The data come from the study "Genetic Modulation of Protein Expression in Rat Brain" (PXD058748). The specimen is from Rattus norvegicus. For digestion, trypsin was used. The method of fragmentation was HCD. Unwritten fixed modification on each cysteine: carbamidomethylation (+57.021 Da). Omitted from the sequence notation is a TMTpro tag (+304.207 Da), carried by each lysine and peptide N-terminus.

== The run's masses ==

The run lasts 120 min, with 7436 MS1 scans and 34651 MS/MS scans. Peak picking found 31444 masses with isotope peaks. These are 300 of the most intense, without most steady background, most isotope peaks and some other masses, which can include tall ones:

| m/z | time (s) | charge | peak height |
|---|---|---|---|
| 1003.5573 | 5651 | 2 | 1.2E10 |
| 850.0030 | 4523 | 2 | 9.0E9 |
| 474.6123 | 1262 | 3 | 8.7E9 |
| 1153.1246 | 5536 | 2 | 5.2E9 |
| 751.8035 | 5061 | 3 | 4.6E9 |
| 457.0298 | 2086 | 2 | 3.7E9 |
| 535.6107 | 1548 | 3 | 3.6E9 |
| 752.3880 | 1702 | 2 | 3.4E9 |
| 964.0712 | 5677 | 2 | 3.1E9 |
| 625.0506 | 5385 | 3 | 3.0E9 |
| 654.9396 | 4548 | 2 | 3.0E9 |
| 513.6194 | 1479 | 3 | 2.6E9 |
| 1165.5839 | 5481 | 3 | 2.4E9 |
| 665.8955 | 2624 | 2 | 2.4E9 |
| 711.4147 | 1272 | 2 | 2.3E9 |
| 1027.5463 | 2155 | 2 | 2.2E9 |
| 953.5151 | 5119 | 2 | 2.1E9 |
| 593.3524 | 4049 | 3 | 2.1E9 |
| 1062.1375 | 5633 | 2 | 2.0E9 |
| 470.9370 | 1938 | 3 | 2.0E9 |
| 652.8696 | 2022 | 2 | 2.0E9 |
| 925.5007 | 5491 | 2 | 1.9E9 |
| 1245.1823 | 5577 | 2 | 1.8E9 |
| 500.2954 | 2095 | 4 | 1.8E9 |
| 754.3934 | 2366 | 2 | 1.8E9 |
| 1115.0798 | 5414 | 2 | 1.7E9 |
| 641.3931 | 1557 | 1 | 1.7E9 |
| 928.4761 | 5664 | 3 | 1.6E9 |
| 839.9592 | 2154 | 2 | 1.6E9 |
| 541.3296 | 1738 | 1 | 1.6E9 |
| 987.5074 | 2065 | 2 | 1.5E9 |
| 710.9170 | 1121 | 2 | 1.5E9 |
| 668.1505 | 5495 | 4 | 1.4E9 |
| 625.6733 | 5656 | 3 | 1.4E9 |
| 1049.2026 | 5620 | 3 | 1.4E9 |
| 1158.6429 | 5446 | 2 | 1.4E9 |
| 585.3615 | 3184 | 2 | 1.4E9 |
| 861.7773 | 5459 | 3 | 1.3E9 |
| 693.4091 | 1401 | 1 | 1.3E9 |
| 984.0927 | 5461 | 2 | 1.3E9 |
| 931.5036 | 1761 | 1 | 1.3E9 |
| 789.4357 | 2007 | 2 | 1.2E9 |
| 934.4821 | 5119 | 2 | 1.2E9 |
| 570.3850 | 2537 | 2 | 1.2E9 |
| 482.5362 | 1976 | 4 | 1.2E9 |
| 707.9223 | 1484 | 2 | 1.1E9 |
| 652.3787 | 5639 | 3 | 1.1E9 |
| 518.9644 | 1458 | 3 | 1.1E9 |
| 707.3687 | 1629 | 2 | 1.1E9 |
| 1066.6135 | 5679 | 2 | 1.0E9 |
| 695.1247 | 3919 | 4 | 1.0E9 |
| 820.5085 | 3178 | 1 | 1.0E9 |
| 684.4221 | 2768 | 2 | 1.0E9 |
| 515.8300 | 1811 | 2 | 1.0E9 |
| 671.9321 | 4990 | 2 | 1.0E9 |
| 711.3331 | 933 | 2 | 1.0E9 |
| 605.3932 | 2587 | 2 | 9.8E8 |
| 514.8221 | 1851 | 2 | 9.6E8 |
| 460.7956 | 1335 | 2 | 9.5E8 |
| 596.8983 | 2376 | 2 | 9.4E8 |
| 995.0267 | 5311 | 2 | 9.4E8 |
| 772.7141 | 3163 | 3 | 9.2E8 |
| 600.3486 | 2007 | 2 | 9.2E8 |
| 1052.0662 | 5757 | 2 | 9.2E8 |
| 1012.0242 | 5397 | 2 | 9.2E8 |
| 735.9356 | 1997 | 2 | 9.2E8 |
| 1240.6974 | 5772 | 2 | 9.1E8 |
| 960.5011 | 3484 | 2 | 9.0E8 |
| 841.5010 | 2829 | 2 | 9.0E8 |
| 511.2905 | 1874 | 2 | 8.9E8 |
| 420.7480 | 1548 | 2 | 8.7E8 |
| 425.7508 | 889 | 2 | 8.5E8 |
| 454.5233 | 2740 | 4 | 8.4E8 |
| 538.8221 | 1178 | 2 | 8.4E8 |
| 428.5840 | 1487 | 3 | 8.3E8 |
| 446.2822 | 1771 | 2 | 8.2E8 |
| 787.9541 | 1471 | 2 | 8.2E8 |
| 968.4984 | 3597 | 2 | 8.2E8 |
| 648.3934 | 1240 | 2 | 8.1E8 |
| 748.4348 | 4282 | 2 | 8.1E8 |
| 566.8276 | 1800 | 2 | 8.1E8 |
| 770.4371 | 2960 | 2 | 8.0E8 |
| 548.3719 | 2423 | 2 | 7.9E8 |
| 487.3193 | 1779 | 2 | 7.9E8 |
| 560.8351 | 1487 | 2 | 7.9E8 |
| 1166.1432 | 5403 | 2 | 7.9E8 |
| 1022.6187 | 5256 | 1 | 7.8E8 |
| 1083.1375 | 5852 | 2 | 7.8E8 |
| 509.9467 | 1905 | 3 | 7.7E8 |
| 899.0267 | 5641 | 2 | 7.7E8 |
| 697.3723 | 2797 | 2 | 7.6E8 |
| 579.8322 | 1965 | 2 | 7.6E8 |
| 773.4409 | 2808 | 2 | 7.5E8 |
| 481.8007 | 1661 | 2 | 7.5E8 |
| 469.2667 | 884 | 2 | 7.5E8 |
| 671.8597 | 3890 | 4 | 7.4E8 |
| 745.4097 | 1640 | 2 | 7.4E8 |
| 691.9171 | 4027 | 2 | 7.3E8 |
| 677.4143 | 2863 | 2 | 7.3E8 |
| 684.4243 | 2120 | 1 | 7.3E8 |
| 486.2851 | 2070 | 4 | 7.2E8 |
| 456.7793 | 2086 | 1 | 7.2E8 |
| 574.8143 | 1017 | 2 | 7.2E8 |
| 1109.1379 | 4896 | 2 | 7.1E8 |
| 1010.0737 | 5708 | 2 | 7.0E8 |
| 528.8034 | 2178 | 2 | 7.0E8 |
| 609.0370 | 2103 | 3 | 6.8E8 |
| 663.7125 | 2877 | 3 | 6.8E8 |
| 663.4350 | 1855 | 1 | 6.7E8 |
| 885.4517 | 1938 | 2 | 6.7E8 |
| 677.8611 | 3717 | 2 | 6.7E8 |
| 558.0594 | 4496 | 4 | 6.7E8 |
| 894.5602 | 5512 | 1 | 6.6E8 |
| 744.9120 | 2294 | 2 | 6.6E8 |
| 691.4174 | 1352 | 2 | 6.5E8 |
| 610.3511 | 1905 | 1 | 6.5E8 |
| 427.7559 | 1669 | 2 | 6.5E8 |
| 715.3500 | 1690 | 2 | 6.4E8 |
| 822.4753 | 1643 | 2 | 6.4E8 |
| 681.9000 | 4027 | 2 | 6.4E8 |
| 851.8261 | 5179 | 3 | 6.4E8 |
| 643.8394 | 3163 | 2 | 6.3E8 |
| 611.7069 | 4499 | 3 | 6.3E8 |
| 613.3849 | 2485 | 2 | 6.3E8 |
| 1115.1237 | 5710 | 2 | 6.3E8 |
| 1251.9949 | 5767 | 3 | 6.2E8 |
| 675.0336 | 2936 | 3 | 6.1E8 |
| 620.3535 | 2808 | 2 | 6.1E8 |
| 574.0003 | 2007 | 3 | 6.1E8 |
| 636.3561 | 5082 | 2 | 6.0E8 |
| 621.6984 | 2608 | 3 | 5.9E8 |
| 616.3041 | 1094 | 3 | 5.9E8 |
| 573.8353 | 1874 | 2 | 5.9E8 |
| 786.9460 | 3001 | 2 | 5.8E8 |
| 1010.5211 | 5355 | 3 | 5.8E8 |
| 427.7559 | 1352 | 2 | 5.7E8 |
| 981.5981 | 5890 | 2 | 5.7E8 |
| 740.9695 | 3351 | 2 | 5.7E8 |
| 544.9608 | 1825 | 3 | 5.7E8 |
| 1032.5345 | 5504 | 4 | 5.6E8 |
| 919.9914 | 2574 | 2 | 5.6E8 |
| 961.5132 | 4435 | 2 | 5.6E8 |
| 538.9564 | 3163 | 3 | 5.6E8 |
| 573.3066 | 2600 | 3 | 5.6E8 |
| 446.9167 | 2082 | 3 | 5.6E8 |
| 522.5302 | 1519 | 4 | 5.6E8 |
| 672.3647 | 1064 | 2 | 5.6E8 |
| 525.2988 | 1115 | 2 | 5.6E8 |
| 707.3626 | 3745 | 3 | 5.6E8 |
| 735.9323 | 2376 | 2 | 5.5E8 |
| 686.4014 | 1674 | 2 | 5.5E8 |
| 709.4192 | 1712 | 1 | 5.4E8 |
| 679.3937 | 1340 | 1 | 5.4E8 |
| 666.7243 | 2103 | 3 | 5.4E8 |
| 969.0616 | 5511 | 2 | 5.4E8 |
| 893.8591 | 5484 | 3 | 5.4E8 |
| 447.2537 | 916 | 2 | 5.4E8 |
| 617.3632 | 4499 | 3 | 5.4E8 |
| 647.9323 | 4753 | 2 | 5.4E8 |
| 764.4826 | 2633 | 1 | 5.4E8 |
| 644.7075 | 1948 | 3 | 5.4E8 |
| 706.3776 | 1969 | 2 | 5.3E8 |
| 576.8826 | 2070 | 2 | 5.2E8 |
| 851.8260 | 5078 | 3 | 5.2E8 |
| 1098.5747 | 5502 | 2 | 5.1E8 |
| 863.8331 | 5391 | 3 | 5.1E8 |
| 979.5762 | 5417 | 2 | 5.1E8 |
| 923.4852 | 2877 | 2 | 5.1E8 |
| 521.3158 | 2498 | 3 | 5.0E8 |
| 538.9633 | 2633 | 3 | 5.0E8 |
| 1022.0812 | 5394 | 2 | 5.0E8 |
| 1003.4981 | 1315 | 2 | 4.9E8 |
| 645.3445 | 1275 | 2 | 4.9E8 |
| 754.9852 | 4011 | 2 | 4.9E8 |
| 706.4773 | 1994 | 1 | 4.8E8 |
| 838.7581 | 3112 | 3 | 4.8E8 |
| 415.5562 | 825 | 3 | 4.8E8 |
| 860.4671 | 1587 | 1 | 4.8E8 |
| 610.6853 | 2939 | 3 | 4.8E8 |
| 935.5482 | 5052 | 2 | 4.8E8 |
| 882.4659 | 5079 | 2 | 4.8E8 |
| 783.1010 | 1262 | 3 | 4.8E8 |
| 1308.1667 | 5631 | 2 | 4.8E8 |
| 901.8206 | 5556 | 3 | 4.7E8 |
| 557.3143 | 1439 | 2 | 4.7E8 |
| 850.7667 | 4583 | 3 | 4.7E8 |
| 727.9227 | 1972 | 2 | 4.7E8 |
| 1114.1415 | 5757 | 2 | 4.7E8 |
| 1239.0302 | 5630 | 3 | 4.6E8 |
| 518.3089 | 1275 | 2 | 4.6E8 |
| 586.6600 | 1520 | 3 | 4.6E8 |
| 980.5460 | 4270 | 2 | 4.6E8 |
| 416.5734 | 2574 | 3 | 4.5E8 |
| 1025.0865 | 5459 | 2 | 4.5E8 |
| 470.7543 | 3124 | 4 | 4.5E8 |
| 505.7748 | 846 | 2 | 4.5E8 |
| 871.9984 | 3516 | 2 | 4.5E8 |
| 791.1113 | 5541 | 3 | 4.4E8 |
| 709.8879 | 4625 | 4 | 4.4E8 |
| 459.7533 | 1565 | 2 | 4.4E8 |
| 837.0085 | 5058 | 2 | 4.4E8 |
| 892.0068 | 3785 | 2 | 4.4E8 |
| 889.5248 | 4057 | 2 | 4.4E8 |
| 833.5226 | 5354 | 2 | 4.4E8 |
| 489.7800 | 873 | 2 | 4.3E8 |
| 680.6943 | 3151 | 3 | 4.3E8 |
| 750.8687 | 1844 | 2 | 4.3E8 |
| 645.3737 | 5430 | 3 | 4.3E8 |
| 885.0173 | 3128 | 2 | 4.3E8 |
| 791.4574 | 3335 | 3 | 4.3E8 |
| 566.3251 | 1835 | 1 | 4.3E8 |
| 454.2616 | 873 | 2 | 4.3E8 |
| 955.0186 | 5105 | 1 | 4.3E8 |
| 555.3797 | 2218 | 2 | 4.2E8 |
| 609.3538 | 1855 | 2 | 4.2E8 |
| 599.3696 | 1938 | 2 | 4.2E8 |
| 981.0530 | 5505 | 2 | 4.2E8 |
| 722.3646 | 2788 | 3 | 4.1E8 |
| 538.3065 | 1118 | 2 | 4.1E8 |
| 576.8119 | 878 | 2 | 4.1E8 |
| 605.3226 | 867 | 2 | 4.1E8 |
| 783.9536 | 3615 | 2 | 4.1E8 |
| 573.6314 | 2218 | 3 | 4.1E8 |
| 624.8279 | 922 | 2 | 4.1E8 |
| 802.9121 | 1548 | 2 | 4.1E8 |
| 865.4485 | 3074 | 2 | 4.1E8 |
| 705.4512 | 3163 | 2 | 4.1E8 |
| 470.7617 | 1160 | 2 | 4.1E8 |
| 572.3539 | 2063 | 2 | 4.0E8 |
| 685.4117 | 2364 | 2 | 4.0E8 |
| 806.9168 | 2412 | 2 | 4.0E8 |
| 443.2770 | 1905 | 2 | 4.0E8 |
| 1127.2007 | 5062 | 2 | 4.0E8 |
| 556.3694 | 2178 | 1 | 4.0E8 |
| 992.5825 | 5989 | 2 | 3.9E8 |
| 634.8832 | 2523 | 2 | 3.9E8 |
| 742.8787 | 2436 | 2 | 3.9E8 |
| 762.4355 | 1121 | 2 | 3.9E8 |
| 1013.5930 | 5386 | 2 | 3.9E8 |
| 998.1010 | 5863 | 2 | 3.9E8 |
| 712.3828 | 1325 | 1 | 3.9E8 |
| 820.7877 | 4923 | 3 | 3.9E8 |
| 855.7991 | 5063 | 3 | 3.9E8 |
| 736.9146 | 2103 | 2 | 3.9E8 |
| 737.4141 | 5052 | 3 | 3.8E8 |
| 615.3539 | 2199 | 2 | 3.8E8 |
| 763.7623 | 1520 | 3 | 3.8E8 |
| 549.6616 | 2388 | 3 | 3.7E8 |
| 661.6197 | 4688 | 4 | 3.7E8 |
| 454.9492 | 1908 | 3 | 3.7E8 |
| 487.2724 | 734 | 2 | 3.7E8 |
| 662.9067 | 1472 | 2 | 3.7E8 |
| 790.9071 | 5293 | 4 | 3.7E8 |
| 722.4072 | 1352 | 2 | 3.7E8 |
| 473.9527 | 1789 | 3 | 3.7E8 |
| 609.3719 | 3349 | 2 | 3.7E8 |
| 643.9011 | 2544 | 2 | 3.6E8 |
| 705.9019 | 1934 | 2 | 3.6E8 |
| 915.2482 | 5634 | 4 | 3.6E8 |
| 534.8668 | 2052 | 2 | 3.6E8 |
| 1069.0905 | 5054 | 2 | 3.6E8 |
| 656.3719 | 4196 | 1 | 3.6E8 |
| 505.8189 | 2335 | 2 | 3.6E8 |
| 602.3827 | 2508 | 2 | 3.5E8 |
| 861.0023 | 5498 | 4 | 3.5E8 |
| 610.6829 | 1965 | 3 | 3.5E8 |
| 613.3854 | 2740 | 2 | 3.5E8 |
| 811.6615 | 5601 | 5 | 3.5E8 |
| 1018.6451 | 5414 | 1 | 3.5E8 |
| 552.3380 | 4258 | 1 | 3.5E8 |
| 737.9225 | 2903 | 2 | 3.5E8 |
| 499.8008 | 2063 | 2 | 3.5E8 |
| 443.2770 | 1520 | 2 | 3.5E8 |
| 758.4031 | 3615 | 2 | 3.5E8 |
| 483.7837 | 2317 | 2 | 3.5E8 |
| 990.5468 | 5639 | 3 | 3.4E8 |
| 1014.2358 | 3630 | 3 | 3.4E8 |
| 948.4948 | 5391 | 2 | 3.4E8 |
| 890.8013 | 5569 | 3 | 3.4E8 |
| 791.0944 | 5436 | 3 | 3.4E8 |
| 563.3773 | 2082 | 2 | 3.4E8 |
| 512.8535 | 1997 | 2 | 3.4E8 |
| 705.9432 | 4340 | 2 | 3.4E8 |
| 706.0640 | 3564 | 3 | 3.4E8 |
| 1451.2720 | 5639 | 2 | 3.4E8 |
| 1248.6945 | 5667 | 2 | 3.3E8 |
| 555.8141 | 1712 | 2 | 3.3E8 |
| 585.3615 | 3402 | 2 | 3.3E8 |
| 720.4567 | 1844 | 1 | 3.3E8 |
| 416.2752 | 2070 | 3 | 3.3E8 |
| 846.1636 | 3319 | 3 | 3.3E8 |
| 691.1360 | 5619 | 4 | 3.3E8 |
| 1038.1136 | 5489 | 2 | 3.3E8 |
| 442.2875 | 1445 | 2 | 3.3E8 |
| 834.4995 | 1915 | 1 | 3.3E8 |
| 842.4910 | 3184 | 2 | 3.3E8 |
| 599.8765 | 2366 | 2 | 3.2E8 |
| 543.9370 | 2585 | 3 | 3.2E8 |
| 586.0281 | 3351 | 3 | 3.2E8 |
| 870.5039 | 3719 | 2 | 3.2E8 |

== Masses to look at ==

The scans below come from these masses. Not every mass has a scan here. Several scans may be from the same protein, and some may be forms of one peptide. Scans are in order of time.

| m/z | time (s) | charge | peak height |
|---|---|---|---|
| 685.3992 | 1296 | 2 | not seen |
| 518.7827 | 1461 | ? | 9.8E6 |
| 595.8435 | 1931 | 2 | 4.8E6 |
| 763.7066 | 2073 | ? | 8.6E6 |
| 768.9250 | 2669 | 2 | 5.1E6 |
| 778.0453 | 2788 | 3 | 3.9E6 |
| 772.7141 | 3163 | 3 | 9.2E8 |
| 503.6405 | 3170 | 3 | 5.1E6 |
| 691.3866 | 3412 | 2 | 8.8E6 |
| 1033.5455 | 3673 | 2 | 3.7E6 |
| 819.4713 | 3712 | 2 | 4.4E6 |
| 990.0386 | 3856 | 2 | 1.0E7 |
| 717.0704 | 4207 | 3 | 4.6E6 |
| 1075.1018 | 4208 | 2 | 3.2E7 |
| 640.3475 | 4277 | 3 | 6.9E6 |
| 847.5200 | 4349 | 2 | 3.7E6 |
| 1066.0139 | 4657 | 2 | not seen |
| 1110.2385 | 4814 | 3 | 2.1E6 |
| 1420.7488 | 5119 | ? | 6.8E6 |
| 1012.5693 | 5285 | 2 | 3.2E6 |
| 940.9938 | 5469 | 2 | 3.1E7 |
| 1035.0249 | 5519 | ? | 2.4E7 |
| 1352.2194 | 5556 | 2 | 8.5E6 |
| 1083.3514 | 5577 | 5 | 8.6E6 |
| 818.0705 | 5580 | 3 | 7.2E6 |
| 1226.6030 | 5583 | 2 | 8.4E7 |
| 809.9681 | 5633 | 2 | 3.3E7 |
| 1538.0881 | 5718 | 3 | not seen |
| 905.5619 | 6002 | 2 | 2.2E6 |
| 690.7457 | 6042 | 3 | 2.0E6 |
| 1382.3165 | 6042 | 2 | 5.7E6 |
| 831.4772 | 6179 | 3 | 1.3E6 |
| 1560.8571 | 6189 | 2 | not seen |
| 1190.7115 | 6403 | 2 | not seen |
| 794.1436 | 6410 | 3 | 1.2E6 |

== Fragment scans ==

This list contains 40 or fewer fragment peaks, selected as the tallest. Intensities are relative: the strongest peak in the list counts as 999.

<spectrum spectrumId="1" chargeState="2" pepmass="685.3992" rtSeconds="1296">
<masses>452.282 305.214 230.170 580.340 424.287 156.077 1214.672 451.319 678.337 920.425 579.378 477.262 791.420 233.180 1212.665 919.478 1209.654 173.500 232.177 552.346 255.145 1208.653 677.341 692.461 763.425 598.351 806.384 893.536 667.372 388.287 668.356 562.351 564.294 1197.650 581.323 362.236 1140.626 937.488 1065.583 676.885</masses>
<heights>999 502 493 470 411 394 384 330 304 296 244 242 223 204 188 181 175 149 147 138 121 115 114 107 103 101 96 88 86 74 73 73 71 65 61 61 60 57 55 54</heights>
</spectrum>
Peak identities:
mz,ion
305.214,whole tag
362.236,b1
451.319,y1
477.262,b2
562.351,y2-NH3
564.294,b3
579.378,y2
676.885,precursor-NH3++
678.337,b4
692.461,y3
763.425,a5
791.420,b5
893.536,y5
919.478,b6
Matches: {"GDSNIQK": 0.99}

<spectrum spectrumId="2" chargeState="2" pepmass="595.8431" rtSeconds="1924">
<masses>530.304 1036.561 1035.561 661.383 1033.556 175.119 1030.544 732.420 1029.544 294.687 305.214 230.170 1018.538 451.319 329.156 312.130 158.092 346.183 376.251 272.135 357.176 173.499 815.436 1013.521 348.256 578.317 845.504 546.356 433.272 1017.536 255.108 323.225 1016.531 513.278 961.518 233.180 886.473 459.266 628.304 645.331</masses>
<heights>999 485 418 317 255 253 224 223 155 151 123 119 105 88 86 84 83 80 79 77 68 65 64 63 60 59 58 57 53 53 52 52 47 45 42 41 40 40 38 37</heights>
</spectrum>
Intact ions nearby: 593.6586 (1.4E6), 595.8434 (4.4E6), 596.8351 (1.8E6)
Peak identities:
mz,ion
158.092,y1-NH3
175.119,y1
272.135,y2-NH3
305.214,whole tag
329.156,y3-NH3
346.183,y3
348.256,a1
357.176,int(GLDA)
376.251,b1
433.272,b2
459.266,y4
513.278,y5-NH3
530.304,y5
546.356,b3
628.304,y6-NH3
645.331,y6
661.383,b4
732.420,b5
815.436,y8
845.504,b6
Matches: {"AGLDAIGNR": 0.99}

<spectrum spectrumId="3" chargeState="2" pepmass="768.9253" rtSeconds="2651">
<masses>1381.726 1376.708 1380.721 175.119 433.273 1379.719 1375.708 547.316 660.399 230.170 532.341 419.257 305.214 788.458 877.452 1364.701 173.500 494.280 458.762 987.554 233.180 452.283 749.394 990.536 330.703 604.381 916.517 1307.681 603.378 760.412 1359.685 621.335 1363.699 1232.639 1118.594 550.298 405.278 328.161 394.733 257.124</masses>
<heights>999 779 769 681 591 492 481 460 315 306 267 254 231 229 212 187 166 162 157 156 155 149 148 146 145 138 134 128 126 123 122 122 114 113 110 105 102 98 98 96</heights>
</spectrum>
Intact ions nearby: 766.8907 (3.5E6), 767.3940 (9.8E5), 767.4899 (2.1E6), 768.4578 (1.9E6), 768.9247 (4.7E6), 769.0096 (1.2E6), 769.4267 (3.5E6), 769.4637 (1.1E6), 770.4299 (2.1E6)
Peak identities:
mz,ion
175.119,y1
305.214,whole tag
328.161,int(QQA)
419.257,b1
547.316,b2
550.298,y4
621.335,y5
660.399,b3
749.394,y6
760.412,precursor-NH3++
788.458,b4
877.452,y7
916.517,b5
987.554,b6
990.536,y8
1118.594,y9
Matches: {"NQIQQAFVER": 0.99}

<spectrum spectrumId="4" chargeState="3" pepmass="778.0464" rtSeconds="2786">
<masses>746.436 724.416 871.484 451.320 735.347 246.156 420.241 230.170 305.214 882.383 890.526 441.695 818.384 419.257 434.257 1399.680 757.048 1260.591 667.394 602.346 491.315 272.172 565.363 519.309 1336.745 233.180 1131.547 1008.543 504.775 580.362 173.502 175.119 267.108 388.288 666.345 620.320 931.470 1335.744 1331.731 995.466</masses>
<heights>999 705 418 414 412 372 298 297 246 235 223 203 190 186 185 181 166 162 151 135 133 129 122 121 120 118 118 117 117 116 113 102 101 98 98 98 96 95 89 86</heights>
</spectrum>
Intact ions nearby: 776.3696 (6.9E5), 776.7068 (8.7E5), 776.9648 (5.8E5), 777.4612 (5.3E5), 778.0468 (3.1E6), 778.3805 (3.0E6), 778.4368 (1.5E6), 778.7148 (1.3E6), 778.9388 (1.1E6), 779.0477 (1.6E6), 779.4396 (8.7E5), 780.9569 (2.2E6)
Peak identities:
mz,ion
305.214,whole tag
434.257,b1
451.320,y1
504.775,y6++
580.362,y2
620.320,b3
667.394,y3
724.416,y4
735.347,b4
818.384,b5-CH4SO
871.484,y5
882.383,b5
931.470,b6-CH4SO
995.466,b6
1008.543,y6
1131.547,b8-CH4SO
1260.591,b9-CH4SO
Matches: {"EGEDM(ox)IAEEHFGSEK": 0.99}

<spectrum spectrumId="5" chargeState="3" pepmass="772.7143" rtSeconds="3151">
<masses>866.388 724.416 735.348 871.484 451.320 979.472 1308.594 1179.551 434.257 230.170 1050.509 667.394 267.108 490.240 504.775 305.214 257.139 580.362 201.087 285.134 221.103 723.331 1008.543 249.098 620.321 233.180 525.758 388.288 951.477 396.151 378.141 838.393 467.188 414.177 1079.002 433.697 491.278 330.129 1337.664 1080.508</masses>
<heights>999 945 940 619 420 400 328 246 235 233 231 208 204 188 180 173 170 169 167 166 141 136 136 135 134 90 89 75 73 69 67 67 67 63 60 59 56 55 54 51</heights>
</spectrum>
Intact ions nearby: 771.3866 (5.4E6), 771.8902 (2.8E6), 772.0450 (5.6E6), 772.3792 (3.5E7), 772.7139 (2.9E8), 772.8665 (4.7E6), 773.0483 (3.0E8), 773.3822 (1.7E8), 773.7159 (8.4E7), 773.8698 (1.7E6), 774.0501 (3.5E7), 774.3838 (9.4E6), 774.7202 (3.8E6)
Against scan 4, the neutral mass is about 16.00 Da lighter. The peaks in common include that scan's b4, y1, y2, y3, y4, y5, y6 and y6++. Moved by the same mass: scan 4's b5 to 866.388, b6 to 979.472.
Peak identities:
mz,ion
201.087,int(AE)
249.098,int(EH-H2O)
257.139,int(HF-CO)
267.108,int(EH)
285.134,int(HF)
305.214,whole tag
330.129,int(AEE)
378.141,int(EEH-H2O)
396.151,int(EEH)
414.177,int(EHF)
434.257,b1
451.320,y1
467.188,int(AEEH)
491.278,b2
504.775,y6++
580.362,y2
620.321,b3
667.394,y3
723.331,b10++
724.416,y4
735.348,b4
838.393,a5
866.388,b5
871.484,y5
951.477,a6
979.472,b6
1008.543,y6
1050.509,b7
1179.551,b8
1308.594,b9
1337.664,y9
Matches: {"EGEDMIAEEHFGSEK": 0.99}

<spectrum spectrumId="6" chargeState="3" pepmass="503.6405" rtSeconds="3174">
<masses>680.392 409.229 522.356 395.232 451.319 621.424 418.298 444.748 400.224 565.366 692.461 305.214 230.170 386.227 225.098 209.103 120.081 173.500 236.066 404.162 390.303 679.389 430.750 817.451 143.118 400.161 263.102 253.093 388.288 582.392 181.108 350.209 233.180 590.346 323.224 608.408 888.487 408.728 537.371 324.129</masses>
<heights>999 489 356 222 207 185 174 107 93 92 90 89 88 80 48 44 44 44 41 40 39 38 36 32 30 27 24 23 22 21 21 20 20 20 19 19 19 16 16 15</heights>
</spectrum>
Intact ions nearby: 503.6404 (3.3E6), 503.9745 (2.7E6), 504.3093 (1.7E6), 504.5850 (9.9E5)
Peak identities:
mz,ion
120.081,imm F
181.108,int(HA-CO)
209.103,int(HA)
225.098,int(DH-CO)
253.093,int(DH)
263.102,int(FD)
305.214,whole tag
324.129,int(DHA)
390.303,a1
400.161,int(FDH)
400.224,b4-H2O++
409.229,b4++
418.298,b1
444.748,b5++
451.319,y1
522.356,y2
537.371,a2
565.366,b2
621.424,y3
680.392,b3
692.461,y4
817.451,b4
888.487,b5
Matches: {"LFDHAVAK": 0.99}

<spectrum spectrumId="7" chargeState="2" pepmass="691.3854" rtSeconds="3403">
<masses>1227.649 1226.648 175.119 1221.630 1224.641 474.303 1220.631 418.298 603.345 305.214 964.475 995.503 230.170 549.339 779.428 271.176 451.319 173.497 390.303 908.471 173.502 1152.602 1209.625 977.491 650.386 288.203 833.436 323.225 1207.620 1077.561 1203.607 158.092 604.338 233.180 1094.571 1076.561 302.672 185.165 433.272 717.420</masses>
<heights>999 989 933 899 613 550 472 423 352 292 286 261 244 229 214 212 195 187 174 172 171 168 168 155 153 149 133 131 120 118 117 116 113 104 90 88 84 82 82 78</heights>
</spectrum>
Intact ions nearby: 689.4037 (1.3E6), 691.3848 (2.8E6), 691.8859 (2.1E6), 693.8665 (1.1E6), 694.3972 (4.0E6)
Peak identities:
mz,ion
158.092,y1-NH3
175.119,y1
271.176,y2-NH3
288.203,y2
305.214,whole tag
390.303,a1
418.298,b1
474.303,y4
549.339,b2
603.345,y5
650.386,b3
779.428,b4
833.436,y7
908.471,b5
964.475,y8
977.491,b6-H2O
995.503,b6
1076.561,b7-H2O
1077.561,b7-H2O isotope
1094.571,b7
Matches: {"LMTEESVIR": 0.99}

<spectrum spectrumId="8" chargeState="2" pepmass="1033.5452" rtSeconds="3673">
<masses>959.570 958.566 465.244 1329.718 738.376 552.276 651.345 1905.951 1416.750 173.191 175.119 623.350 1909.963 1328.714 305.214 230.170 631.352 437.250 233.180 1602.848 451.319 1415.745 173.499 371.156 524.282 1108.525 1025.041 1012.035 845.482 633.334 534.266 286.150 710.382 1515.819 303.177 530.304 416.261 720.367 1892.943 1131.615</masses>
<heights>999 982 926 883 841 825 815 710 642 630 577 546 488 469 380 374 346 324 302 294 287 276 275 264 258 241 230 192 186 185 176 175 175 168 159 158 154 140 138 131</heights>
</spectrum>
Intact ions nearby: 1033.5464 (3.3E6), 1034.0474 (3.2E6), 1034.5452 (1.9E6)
Peak identities:
mz,ion
175.119,y1
286.150,y2-NH3
303.177,y2
305.214,whole tag
371.156,int(PTGD)
416.261,y3
437.250,a1
465.244,b1
524.282,a2
530.304,y4
534.266,b2-H2O
552.276,b2
623.350,a3
631.352,y5
633.334,b3-H2O
651.345,b3
710.382,a4
720.367,b4-H2O
738.376,b4
845.482,y7
958.566,y8
959.570,y8 isotope
1025.041,precursor-NH3++
1108.525,b8
1328.714,y12
1415.745,y13
Matches: {"CSVSPTGDLTITNIQR": 0.99}

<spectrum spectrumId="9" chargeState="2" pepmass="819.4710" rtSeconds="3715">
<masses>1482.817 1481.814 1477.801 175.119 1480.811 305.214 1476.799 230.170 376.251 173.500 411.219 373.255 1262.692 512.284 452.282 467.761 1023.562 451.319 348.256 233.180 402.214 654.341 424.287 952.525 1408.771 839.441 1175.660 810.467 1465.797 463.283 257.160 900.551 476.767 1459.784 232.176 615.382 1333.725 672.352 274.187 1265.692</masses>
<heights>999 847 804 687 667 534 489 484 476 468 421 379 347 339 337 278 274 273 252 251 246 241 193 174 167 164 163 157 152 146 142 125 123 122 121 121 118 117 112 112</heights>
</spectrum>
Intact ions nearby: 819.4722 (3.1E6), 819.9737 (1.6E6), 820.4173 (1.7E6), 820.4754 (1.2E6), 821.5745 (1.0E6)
Peak identities:
mz,ion
175.119,y1
257.160,y2-NH3
274.187,y2
305.214,whole tag
348.256,a1
373.255,y3
376.251,b1
463.283,b2
615.382,y5
810.467,precursor-H2O++
839.441,b6
900.551,y8
952.525,b7
1023.562,b8
1175.660,y11
1262.692,y12
1265.692,b10
Matches: {"ASSSTTLAIEVVR": 0.99}

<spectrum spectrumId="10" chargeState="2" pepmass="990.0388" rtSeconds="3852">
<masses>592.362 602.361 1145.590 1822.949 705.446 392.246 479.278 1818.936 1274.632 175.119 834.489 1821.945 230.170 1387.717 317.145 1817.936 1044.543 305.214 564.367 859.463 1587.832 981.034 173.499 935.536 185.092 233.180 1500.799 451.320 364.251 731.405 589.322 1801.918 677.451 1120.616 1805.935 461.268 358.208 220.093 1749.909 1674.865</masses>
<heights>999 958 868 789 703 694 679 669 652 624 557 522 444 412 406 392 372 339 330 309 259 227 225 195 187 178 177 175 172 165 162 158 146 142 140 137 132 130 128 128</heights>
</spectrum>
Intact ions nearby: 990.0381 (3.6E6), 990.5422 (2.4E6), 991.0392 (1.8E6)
Peak identities:
mz,ion
175.119,y1
305.214,whole tag
358.208,y3-NH3
364.251,a1
392.246,b1
461.268,b2-H2O
479.278,b2
564.367,a3
592.362,b3
602.361,y6
677.451,a4
705.446,b4
731.405,y7
834.489,b5
859.463,y9
935.536,b6
981.034,precursor-H2O++
1044.543,y11
1120.616,b8
1145.590,y12
1274.632,y13
1387.717,y14
1500.799,y15
1587.832,y16
Matches: {"SSLIETGQGAEGGLSLR": 0.99}

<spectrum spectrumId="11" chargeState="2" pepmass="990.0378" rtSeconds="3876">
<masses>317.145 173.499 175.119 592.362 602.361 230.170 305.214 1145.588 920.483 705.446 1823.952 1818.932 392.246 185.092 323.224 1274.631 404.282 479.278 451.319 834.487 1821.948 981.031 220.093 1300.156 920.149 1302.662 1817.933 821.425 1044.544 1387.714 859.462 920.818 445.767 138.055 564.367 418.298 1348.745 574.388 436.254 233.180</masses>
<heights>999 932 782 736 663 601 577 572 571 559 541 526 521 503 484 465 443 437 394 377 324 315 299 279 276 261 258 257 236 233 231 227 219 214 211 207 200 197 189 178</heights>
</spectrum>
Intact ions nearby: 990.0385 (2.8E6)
Same precursor as scan 10 and at about the same time. The peaks in common include scan 10's b5, y1, y6, y9, y11, y12, y13 and y14.
Peak identities:
mz,ion
175.119,y1
305.214,whole tag
392.246,b1
479.278,b2
564.367,a3
592.362,b3
602.361,y6
705.446,b4
834.487,b5
859.462,y9
981.031,precursor-H2O++
1044.544,y11
1145.588,y12
1274.631,y13
1387.714,y14
Matches: {"SSLIETGQGAEGGLSLR": 0.99}

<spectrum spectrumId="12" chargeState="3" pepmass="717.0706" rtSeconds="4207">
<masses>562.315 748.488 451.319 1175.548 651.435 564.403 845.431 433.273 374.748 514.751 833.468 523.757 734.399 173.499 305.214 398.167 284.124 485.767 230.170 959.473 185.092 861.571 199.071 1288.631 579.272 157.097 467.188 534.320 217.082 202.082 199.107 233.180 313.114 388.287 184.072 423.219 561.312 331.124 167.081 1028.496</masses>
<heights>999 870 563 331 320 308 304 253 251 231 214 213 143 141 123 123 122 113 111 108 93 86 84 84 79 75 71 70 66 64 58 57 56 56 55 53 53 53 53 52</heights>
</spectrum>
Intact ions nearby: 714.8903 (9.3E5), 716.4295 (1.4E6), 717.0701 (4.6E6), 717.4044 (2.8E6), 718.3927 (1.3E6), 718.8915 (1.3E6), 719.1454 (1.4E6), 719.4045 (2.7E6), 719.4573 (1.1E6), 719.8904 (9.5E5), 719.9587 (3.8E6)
Peak identities:
mz,ion
157.097,int(PS-CO)
167.081,int(PS-H2O)
184.072,int(NS-H2O)
185.092,int(PS)
199.071,int(SE-H2O)
202.082,int(NS)
217.082,int(SE)
284.124,int(EPG)
305.214,whole tag
313.114,int(ENS-H2O)
331.124,int(ENS)
374.748,y4++
398.167,int(PGEN)
433.273,b1
451.319,y1
534.320,a2
562.315,b2
564.403,y2
651.435,y3
748.488,y4
845.431,b5
861.571,y5
959.473,b6
1028.496,b7-H2O
1175.548,b8
1288.631,b9
Matches: {"QEPGENSEILPSLK": 0.99}

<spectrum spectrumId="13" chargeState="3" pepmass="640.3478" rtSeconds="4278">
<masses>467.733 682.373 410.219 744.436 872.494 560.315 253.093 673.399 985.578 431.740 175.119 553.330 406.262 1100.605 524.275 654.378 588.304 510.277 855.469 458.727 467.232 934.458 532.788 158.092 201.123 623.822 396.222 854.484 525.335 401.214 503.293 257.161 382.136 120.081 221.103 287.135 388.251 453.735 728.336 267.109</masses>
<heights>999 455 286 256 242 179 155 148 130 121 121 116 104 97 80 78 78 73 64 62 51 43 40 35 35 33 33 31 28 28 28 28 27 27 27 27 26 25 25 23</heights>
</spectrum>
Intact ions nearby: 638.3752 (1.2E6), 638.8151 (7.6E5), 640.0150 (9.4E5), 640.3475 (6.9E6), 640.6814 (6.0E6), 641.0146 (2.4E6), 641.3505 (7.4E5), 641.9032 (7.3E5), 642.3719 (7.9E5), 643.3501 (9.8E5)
Peak identities:
mz,ion
120.081,imm F
158.092,y1-NH3
175.119,y1
253.093,int(HD)
257.161,y2-NH3
267.109,int(EH)
287.135,int(GTQ)
382.136,int(EHD)
401.214,b4-H2O++
406.262,b1
410.219,b4++
458.727,b5-H2O++
467.733,b5++
503.293,y4
524.275,b6++
525.335,a2
553.330,b2
560.315,y5
588.304,b7++
623.822,b8++
654.378,a3
673.399,y6
682.373,b3
744.436,y7
854.484,y8-H2O
855.469,y8-NH3
872.494,y8
934.458,b5
985.578,y9
1100.605,y10
Matches: {"TFEHDIQALGTQVR": 0.99}

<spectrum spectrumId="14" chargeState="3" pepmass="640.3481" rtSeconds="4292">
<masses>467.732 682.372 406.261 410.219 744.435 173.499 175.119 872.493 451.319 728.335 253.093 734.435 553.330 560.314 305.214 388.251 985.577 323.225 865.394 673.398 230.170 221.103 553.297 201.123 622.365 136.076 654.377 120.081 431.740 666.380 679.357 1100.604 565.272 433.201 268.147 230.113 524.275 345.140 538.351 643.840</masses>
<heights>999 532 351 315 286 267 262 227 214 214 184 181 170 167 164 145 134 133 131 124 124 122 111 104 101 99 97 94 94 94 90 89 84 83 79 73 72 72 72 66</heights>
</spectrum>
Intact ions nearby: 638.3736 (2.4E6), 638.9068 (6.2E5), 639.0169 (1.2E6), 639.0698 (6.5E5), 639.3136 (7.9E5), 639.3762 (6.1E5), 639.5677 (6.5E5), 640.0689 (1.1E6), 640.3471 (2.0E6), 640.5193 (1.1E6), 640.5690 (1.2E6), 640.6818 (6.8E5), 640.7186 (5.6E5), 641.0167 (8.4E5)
Same precursor as scan 13 and at about the same time. Shared peaks include scan 13's b6++, y1, y5, y6, y7, y8, y9 and y10.
Peak identities:
mz,ion
120.081,imm F
175.119,y1
230.113,int(TQ)
253.093,int(HD)
305.214,whole tag
406.261,b1
410.219,b4++
467.732,b5++
524.275,b6++
553.330,b2
560.314,y5
654.377,a3
673.398,y6
682.372,b3
744.435,y7
872.493,y8
985.577,y9
1100.604,y10
Matches: {"TFEHDIQALGTQVR": 0.99}

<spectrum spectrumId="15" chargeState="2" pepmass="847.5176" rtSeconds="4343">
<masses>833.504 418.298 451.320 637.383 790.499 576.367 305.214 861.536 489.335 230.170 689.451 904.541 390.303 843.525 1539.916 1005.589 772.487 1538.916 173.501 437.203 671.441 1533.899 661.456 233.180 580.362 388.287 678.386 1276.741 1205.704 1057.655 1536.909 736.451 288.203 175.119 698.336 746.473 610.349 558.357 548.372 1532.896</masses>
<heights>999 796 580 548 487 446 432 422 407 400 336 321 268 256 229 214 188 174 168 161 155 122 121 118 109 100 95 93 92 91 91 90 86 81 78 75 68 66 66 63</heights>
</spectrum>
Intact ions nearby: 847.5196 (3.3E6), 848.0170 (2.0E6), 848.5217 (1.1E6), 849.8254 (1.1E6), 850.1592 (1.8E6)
Peak identities:
mz,ion
305.214,whole tag
390.303,a1
418.298,b1
451.320,y1
489.335,b2
548.372,a3
558.357,b3-H2O
576.367,b3
580.362,y2
637.383,y3
661.456,a4
671.441,b4-H2O
689.451,b4
736.451,y4
772.487,b5-H2O
790.499,b5
833.504,y5
843.525,b6-H2O
861.536,b6
904.541,y6
1005.589,y7
1057.655,b8
1205.704,y9
1276.741,y10
Matches: {"LASLTAPVGEK": 0.99}

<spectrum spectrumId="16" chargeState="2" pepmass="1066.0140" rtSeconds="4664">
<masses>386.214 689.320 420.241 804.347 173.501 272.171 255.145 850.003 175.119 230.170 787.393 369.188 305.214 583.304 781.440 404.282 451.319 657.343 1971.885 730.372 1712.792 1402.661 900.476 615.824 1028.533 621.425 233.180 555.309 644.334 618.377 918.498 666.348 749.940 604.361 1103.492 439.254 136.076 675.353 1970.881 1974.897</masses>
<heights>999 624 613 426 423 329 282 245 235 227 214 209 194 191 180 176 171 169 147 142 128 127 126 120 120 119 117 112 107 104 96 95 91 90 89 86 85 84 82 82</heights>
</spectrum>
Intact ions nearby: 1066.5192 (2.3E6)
Peak identities:
mz,ion
136.076,imm Y
175.119,y1
255.145,y2-NH3
272.171,y2
305.214,whole tag
369.188,y3-NH3
386.214,y3
420.241,b1
555.309,a2
583.304,b2
689.320,y6
730.372,b3
787.393,b4
804.347,y7
900.476,b5
1028.533,b6
1103.492,y10
Matches: {"DYFGLQLADDSTDNPR": 0.99}

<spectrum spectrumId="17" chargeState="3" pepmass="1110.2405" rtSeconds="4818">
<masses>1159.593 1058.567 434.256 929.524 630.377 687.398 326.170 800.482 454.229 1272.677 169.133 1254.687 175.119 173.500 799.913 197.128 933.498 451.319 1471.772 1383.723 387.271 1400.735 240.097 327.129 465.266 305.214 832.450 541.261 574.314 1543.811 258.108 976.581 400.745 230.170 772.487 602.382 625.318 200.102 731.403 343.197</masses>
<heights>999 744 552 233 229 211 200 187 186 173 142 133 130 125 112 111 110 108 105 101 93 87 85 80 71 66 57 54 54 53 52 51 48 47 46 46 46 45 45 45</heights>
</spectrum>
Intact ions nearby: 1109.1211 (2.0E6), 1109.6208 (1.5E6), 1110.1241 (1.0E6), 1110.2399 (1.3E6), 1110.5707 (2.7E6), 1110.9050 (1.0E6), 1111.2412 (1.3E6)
Peak identities:
mz,ion
169.133,int(PV-CO)
175.119,y1
197.128,int(PV)
200.102,int(AQ)
240.097,int(EQ-H2O)
258.108,int(EQ)
305.214,whole tag
326.170,int(EPV)
387.271,y3
434.256,b1
454.229,int(PVEQ)
541.261,int(PVEQS)
602.382,a3
625.318,int(PVGLEE)
630.377,b3
687.398,b4
731.403,y6
772.487,a5
800.482,b5
832.450,y7
929.524,b6
933.498,y8
1058.567,b7
1159.593,y10
1254.687,b9
1272.677,y11
1383.723,b10
1400.735,y12
1471.772,y13
Matches: {"EPVGLEEPVEQSSTAAQLPETTSQELVR": 0.99}

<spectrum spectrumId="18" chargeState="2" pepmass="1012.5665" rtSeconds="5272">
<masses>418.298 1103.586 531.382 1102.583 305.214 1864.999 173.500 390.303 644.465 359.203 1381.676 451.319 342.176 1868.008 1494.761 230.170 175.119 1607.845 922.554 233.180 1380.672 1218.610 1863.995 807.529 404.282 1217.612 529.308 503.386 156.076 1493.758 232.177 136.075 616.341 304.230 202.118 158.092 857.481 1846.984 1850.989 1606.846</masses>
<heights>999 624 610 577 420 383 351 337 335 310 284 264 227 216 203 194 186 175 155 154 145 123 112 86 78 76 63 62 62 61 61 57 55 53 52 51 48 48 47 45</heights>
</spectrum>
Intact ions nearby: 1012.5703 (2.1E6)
Peak identities:
mz,ion
136.075,imm Y
158.092,y1-NH3
175.119,y1
305.214,whole tag
342.176,y3-NH3
359.203,y3
390.303,a1
418.298,b1
503.386,a2
529.308,y5
531.382,b2
616.341,y6
644.465,b3
807.529,b4
857.481,y8
922.554,b5
1102.583,y11
1103.586,y11 isotope
1217.612,y12
1380.672,y13
1493.758,y14
1606.846,y15
Matches: {"LLIYDGSTLQSGIPSR": 0.99}

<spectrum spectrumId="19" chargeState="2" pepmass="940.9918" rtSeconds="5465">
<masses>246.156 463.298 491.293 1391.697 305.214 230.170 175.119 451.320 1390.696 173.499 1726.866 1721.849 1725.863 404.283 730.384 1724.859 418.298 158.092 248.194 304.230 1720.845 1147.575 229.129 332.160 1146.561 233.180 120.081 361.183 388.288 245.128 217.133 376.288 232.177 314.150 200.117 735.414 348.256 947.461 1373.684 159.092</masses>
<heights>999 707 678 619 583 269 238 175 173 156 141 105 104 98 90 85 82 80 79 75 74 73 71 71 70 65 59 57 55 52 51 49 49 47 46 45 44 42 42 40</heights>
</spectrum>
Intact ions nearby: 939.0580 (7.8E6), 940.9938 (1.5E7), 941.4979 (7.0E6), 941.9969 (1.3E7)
Peak identities:
mz,ion
120.081,imm F
158.092,y1-NH3
159.092,imm W
175.119,y1
217.133,int(PF-CO)
229.129,y2-NH3
245.128,int(PF)
246.156,y2
305.214,whole tag
314.150,int(PFS-H2O)
332.160,int(PFS)
361.183,y3
463.298,a1
491.293,b1
730.384,y6
735.414,b3
1390.696,y12
Matches: {"WPFSLSEQQLDAR": 0.99}

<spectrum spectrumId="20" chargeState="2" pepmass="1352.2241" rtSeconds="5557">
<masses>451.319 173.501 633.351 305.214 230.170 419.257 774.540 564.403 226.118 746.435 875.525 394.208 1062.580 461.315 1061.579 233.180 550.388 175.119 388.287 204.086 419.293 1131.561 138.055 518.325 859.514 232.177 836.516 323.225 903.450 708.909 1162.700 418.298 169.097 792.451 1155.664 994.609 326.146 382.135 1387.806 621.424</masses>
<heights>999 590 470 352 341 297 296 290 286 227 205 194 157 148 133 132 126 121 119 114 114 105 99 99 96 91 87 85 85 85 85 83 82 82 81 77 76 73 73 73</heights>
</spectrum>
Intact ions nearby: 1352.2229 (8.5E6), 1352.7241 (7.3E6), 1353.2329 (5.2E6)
Peak identities:
mz,ion
305.214,whole tag
382.135,int(EHD)
419.257,b1
451.319,y1
518.325,b2
564.403,y2
633.351,b3
746.435,b4
774.540,y4
859.514,b5
1061.579,b7
1062.580,b7 isotope
1155.664,y7
Matches: {"NVDLLSDMVQEHDEPILK": 0.99}

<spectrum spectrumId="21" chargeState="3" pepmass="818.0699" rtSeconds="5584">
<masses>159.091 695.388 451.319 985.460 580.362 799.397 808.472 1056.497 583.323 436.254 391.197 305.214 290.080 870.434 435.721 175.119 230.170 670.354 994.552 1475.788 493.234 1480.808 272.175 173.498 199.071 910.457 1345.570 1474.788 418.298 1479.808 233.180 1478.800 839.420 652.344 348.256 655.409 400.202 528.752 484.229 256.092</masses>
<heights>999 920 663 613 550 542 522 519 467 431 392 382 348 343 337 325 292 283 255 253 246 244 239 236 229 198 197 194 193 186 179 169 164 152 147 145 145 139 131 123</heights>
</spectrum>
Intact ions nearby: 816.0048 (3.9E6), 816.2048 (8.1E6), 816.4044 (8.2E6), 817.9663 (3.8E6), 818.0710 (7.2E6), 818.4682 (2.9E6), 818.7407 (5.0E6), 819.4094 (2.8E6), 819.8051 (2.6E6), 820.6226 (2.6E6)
Peak identities:
mz,ion
159.091,imm W
290.080,int(CE)
305.214,whole tag
436.254,b1
451.319,y1
580.362,y2
583.323,b2
652.344,b3-H2O
670.354,b3
695.388,y3
799.397,b4
808.472,y4
870.434,b5
985.460,b6
994.552,y5
1056.497,b7
1345.570,b9
Matches: {"MFSEADACELWIDEK": 0.99}

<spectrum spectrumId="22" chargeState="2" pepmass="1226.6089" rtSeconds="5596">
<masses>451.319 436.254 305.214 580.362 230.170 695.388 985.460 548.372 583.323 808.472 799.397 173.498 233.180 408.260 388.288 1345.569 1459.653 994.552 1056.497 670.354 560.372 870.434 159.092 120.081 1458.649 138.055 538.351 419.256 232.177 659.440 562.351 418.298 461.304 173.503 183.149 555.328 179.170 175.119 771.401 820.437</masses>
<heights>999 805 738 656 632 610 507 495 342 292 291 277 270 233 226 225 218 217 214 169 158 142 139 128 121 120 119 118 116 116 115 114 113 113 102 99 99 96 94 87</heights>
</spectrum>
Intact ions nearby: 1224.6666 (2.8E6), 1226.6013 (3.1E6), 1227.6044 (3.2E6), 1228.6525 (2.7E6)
The same neutral mass as scan 21, at another charge and at about the same time. Recurring here: scan 21's b6, b7, b9, y1, y2, y3, y4 and y5.
Peak identities:
mz,ion
120.081,imm F
159.092,imm W
305.214,whole tag
408.260,a1
436.254,b1
451.319,y1
555.328,a2
562.351,y2-H2O
580.362,y2
583.323,b2
670.354,b3
695.388,y3
771.401,a4
799.397,b4
808.472,y4
870.434,b5
985.460,b6
994.552,y5
1056.497,b7
1345.569,b9
1458.649,b10
Matches: {"MFSEADACELWIDEK": 0.99}

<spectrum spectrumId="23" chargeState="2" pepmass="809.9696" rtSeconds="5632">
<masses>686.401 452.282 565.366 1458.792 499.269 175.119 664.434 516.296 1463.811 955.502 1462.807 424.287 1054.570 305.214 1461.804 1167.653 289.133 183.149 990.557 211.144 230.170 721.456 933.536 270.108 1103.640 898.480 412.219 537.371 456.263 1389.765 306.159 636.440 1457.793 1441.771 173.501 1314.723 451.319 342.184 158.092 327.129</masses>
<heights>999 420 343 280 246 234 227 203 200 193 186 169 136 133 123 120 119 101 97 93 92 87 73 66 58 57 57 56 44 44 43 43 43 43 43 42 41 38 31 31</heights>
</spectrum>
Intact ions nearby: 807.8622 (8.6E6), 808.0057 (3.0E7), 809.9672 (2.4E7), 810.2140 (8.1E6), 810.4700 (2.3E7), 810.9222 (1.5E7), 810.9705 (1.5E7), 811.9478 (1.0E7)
Peak identities:
mz,ion
158.092,y1-NH3
175.119,y1
183.149,int(IP-CO)
211.144,int(IP)
270.108,int(GPD)
289.133,y2-NH3
305.214,whole tag
306.159,y2
327.129,int(GPDG)
342.184,int(PIM)
424.287,a1
452.282,b1
499.269,y4-NH3
516.296,y4
537.371,a2
565.366,b2
636.440,a3
664.434,b3
686.401,y6
721.456,b4
898.480,y8
933.536,b6
955.502,y9
990.557,b7
1054.570,y10
1103.640,b8
1167.653,y11
Matches: {"FLVGPDGIPIMR": 0.99}

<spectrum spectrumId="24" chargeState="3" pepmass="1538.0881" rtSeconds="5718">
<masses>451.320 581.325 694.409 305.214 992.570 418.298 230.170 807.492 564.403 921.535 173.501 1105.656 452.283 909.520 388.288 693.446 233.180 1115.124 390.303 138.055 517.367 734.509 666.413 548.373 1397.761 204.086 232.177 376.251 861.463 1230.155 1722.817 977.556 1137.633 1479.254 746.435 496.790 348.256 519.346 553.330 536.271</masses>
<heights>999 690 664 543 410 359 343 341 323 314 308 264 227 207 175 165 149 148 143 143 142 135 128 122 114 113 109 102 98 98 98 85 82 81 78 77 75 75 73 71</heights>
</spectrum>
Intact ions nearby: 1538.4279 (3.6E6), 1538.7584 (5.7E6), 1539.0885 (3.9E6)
Peak identities:
mz,ion
305.214,whole tag
451.320,y1
452.283,b1
553.330,a2
564.403,y2
581.325,b2
666.413,a3
693.446,y3
694.409,b3
807.492,b4
909.520,y5
921.535,b5
992.570,b6
1105.656,b7
1137.633,y7
1397.761,b9
1722.817,y12
Matches: {"FEIINAIYEPTEEECEWKPDEEDEVSEELK": 0.90}

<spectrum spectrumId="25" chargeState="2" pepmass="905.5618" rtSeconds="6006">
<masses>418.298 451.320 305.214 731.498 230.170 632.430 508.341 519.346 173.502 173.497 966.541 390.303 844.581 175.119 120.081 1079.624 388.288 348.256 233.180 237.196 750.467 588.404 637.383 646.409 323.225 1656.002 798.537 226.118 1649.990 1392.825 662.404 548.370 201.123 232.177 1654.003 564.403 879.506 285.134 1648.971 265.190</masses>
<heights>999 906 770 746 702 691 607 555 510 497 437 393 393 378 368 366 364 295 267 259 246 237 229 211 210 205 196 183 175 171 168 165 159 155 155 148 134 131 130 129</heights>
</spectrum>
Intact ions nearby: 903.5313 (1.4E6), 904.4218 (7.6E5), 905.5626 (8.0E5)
Peak identities:
mz,ion
201.123,int(IS)
305.214,whole tag
390.303,a1
418.298,b1
451.320,y1
508.341,y2
519.346,b2
632.430,b3
637.383,y3
731.498,b4
750.467,y4
844.581,b5
879.506,y5
966.541,y6
1079.624,y7
1392.825,y10
Matches: {"LTLVISELEGK": 0.99}

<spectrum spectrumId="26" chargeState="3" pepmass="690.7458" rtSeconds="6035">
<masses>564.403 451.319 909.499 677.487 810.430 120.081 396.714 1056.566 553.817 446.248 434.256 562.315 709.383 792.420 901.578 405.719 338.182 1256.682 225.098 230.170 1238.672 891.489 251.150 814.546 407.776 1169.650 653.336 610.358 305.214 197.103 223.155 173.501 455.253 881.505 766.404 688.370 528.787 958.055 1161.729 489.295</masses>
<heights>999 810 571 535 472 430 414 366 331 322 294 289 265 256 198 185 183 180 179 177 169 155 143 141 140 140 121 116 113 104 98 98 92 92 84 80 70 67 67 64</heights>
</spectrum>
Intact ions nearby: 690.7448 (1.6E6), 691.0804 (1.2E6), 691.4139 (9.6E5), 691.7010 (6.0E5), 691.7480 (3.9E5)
Peak identities:
mz,ion
120.081,imm F
197.103,int(SH-CO)
223.155,int(HL-CO)
225.098,int(SH)
251.150,int(HL)
305.214,whole tag
338.182,int(LSH)
407.776,y4++
434.256,b1
451.319,y1
562.315,b2
564.403,y2
677.487,y3
688.370,b9-H2O++
709.383,b3
792.420,b4-H2O
810.430,b4
814.546,y4
881.505,a5
891.489,b5-H2O
901.578,y5
909.499,b5
1056.566,b6
1161.729,y7
1169.650,b7
1238.672,b8-H2O
1256.682,b8
Matches: {"EQFTVFLSHLLK": 0.99}

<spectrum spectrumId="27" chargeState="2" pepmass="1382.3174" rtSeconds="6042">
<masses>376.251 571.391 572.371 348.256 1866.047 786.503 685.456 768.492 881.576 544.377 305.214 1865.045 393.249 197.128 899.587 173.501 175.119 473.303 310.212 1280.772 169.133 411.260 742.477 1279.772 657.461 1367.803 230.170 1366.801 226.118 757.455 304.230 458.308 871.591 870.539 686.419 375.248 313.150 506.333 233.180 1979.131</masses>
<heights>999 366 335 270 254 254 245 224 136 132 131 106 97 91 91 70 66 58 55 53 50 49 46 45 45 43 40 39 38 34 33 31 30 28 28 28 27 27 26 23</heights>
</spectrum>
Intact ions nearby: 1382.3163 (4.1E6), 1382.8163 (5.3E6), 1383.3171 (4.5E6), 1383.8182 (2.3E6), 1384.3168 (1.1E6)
Peak identities:
mz,ion
169.133,int(PV-CO)
175.119,y1
197.128,int(PV)
226.118,int(PQ)
305.214,whole tag
310.212,int(PVI)
313.150,int(PQS)
348.256,a1
376.251,b1
411.260,int(PVIT)
458.308,y4
473.303,b2
544.377,a3
571.391,y5
572.371,b3
657.461,a4
685.456,b4
686.419,y6
757.455,y7
768.492,b5-H2O
786.503,b5
870.539,y8
871.591,a6
881.576,b6-H2O
899.587,b6
1279.772,y12
1280.772,y12 isotope
1366.801,y13
1367.803,y13 isotope
1865.045,y18
Matches: {"APVITIPQSSVSPNVVIADLGLIR": 0.99}

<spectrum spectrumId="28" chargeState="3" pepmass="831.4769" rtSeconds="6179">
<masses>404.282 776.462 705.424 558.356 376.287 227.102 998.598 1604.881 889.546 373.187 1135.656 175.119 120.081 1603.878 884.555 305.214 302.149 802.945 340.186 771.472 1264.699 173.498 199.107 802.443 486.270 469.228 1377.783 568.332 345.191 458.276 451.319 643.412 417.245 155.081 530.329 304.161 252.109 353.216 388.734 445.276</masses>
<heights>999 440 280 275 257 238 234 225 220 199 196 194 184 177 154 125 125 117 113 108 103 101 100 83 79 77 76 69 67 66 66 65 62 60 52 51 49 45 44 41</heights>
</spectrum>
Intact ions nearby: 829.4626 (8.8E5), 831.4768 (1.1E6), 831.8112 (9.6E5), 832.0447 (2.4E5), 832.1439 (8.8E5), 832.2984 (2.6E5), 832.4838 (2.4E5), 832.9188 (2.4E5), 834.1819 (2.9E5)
Peak identities:
mz,ion
120.081,imm F
155.081,int(PG)
175.119,y1
199.107,int(PE-CO)
227.102,int(PE)
252.109,int(HN)
302.149,int(PGF)
304.161,y2
305.214,whole tag
340.186,int(LPE)
373.187,int(PGFA)
376.287,a1
404.282,b1
417.245,y3
469.228,int(PELE)
486.270,int(PGFAL)
530.329,y4
558.356,b3
568.332,y9++
643.412,y5
705.424,b4
771.472,y6
776.462,b5
802.443,y13++
802.945,y13++ isotope
884.555,y7
889.546,b6
998.598,y8
1135.656,y9
1264.699,y10
1377.783,y11
1603.878,y13
1604.881,y13 isotope
Matches: {"VPGFALPELEHNLQLLIER": 0.99}

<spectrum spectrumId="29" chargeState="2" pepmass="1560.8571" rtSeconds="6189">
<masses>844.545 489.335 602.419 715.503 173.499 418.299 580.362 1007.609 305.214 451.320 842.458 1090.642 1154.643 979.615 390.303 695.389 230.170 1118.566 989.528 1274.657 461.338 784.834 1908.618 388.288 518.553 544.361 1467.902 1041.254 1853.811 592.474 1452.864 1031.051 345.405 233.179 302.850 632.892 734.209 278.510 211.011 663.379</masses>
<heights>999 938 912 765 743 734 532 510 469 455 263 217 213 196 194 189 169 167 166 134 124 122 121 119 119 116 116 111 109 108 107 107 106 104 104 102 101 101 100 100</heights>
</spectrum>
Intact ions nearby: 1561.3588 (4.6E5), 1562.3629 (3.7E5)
Peak identities:
mz,ion
305.214,whole tag
390.303,a1
418.299,b1
451.320,y1
461.338,a2
489.335,b2
580.362,y2
602.419,b3
695.389,y3
715.503,b4
842.458,y4
844.545,b5
979.615,a6
989.528,y5
1007.609,b6
1090.642,b7-CH4SO
1118.566,y6
1154.643,b7
1274.657,y8
Matches: {"LAIIEYM(ox)PLLAGQLGVEFFDEK": 0.99}

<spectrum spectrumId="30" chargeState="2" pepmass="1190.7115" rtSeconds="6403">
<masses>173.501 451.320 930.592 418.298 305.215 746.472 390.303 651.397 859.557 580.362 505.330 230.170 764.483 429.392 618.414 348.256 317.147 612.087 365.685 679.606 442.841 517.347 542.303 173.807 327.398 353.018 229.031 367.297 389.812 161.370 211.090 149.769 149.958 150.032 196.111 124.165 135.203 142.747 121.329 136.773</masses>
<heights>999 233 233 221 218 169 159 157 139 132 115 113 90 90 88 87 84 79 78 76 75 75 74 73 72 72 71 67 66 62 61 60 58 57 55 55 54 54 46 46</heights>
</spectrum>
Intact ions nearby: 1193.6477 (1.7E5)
Peak identities:
mz,ion
305.215,whole tag
390.303,a1
418.298,b1
451.320,y1
505.330,b2
580.362,y2
618.414,b3
651.397,y3
746.472,b4
764.483,y4
859.557,b5
930.592,b6
Matches: {"LSLQLALTELETLAEK": 0.99}

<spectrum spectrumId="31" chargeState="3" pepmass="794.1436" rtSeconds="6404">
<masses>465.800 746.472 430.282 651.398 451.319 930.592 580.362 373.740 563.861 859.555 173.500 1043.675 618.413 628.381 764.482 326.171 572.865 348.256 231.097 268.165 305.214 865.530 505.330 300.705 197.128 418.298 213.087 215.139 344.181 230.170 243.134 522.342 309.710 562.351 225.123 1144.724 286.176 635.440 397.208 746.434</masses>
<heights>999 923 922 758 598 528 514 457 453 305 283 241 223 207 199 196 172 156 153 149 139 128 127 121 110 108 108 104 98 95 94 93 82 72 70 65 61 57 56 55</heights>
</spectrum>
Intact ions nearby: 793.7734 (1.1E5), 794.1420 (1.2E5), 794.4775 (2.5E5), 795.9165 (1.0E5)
The same neutral mass as scan 30, in a different charge state and at about the same time. Shared peaks include that scan's b3, b4, b5, b6, y1, y2, y3 and y4.
Peak identities:
mz,ion
197.128,int(LT-H2O)
213.087,int(TE-H2O)
215.139,int(LT)
225.123,int(EL-H2O)
231.097,int(TE)
243.134,int(EL)
268.165,int(ALT-H2O)
286.176,int(ALT)
305.214,whole tag
326.171,int(LTE-H2O)
344.181,int(LTE)
373.740,y4-H2O++
418.298,b1
451.319,y1
505.330,b2
562.351,y2-H2O
580.362,y2
618.413,b3
651.398,y3
746.472,b4
764.482,y4
859.555,b5
865.530,y5
930.592,b6
1043.675,b7
1144.724,b8
Matches: {"LSLQLALTELETLAEK": 0.99}

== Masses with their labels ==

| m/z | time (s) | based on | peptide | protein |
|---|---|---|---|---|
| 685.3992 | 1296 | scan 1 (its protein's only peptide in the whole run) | GDSNIQK | Ptpn2 (rests on one peptide) |
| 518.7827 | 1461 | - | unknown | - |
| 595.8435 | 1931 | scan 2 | AGLDAIGNR | Sparcl1 |
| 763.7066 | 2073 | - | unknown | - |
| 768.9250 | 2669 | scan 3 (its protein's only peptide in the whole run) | NQIQQAFVER | Mast1 (rests on one peptide) |
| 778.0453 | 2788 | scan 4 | EGEDM(ox)IAEEHFGSEK | Sptbn1 |
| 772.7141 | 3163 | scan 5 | EGEDMIAEEHFGSEK | Sptbn1 |
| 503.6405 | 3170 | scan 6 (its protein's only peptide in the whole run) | LFDHAVAK | Acsl4 (rests on one peptide) |
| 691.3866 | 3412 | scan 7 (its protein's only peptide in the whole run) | LMTEESVIR | Echdc1 (rests on one peptide) |
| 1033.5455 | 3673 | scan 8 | CSVSPTGDLTITNIQR | Robo2 |
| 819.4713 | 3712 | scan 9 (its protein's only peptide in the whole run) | ASSSTTLAIEVVR | Ptcd3 (rests on one peptide) |
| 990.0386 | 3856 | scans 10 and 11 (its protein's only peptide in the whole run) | SSLIETGQGAEGGLSLR | Rgs3 (rests on one peptide) |
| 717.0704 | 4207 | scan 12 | QEPGENSEILPSLK | Gpx3 |
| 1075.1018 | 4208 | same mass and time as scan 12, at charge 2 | QEPGENSEILPSLK | Gpx3 |
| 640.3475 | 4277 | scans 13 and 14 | TFEHDIQALGTQVR | Sptbn1 |
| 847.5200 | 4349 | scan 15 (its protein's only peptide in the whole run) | LASLTAPVGEK | Trappc12 (rests on one peptide) |
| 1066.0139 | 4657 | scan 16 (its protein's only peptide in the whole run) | DYFGLQLADDSTDNPR | Ptpn4 (rests on one peptide) |
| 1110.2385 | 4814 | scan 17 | EPVGLEEPVEQSSTAAQLPETTSQELVR | Safb |
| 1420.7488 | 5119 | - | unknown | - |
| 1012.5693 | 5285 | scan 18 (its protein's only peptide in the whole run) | LLIYDGSTLQSGIPSR | RCG47027 (A6KUH4) (rests on one peptide) |
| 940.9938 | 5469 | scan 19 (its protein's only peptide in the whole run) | WPFSLSEQQLDAR | Snx27 (rests on one peptide) |
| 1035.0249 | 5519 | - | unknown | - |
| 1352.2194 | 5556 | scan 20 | NVDLLSDMVQEHDEPILK | Nucleosome assembly protein 1-like 1 (Q6P769) |
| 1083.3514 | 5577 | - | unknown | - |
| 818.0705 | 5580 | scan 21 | MFSEADACELWIDEK | Sptbn1 |
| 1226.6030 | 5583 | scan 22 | MFSEADACELWIDEK | Sptbn1 |
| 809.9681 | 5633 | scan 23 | FLVGPDGIPIMR | Gpx3 |
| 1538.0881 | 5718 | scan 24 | FEIINAIYEPTEEECEWKPDEEDEVSEELK | Nucleosome assembly protein 1-like 1 (Q6P769) |
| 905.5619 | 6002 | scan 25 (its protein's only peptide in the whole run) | LTLVISELEGK | Trim26 (rests on one peptide) |
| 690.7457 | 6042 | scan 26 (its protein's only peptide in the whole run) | EQFTVFLSHLLK | Meak7 (rests on one peptide) |
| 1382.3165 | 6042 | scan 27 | APVITIPQSSVSPNVVIADLGLIR | Vps13c |
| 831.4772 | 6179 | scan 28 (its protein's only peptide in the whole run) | VPGFALPELEHNLQLLIER | Tfip11 (rests on one peptide) |
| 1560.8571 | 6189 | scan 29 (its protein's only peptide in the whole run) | LAIIEYM(ox)PLLAGQLGVEFFDEK | Ppp2r1a (rests on one peptide) |
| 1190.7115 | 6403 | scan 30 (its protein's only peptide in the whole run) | LSLQLALTELETLAEK | Arhgef10l (rests on one peptide) |
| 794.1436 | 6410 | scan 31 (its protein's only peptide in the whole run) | LSLQLALTELETLAEK | Arhgef10l (rests on one peptide) |

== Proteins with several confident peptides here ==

- Scans 4, 5, 13, 14, 21 and 22: 3 peptides of Spectrin beta chain (Sptbn1, A6JQC5). These scans cover residues 700-714, 854-868 and 1848-1861 of its 2363 residues.
- Scans 12 and 23: 2 peptides of Glutathione peroxidase 3 (Gpx3, P23764). These scans cover residues 107-120 and 186-197 of its 226 residues.
- Scans 20 and 24: 2 peptides of Nucleosome assembly protein 1-like 1 (Q6P769). These scans cover residues 118-147 and 177-194 of its 391 residues.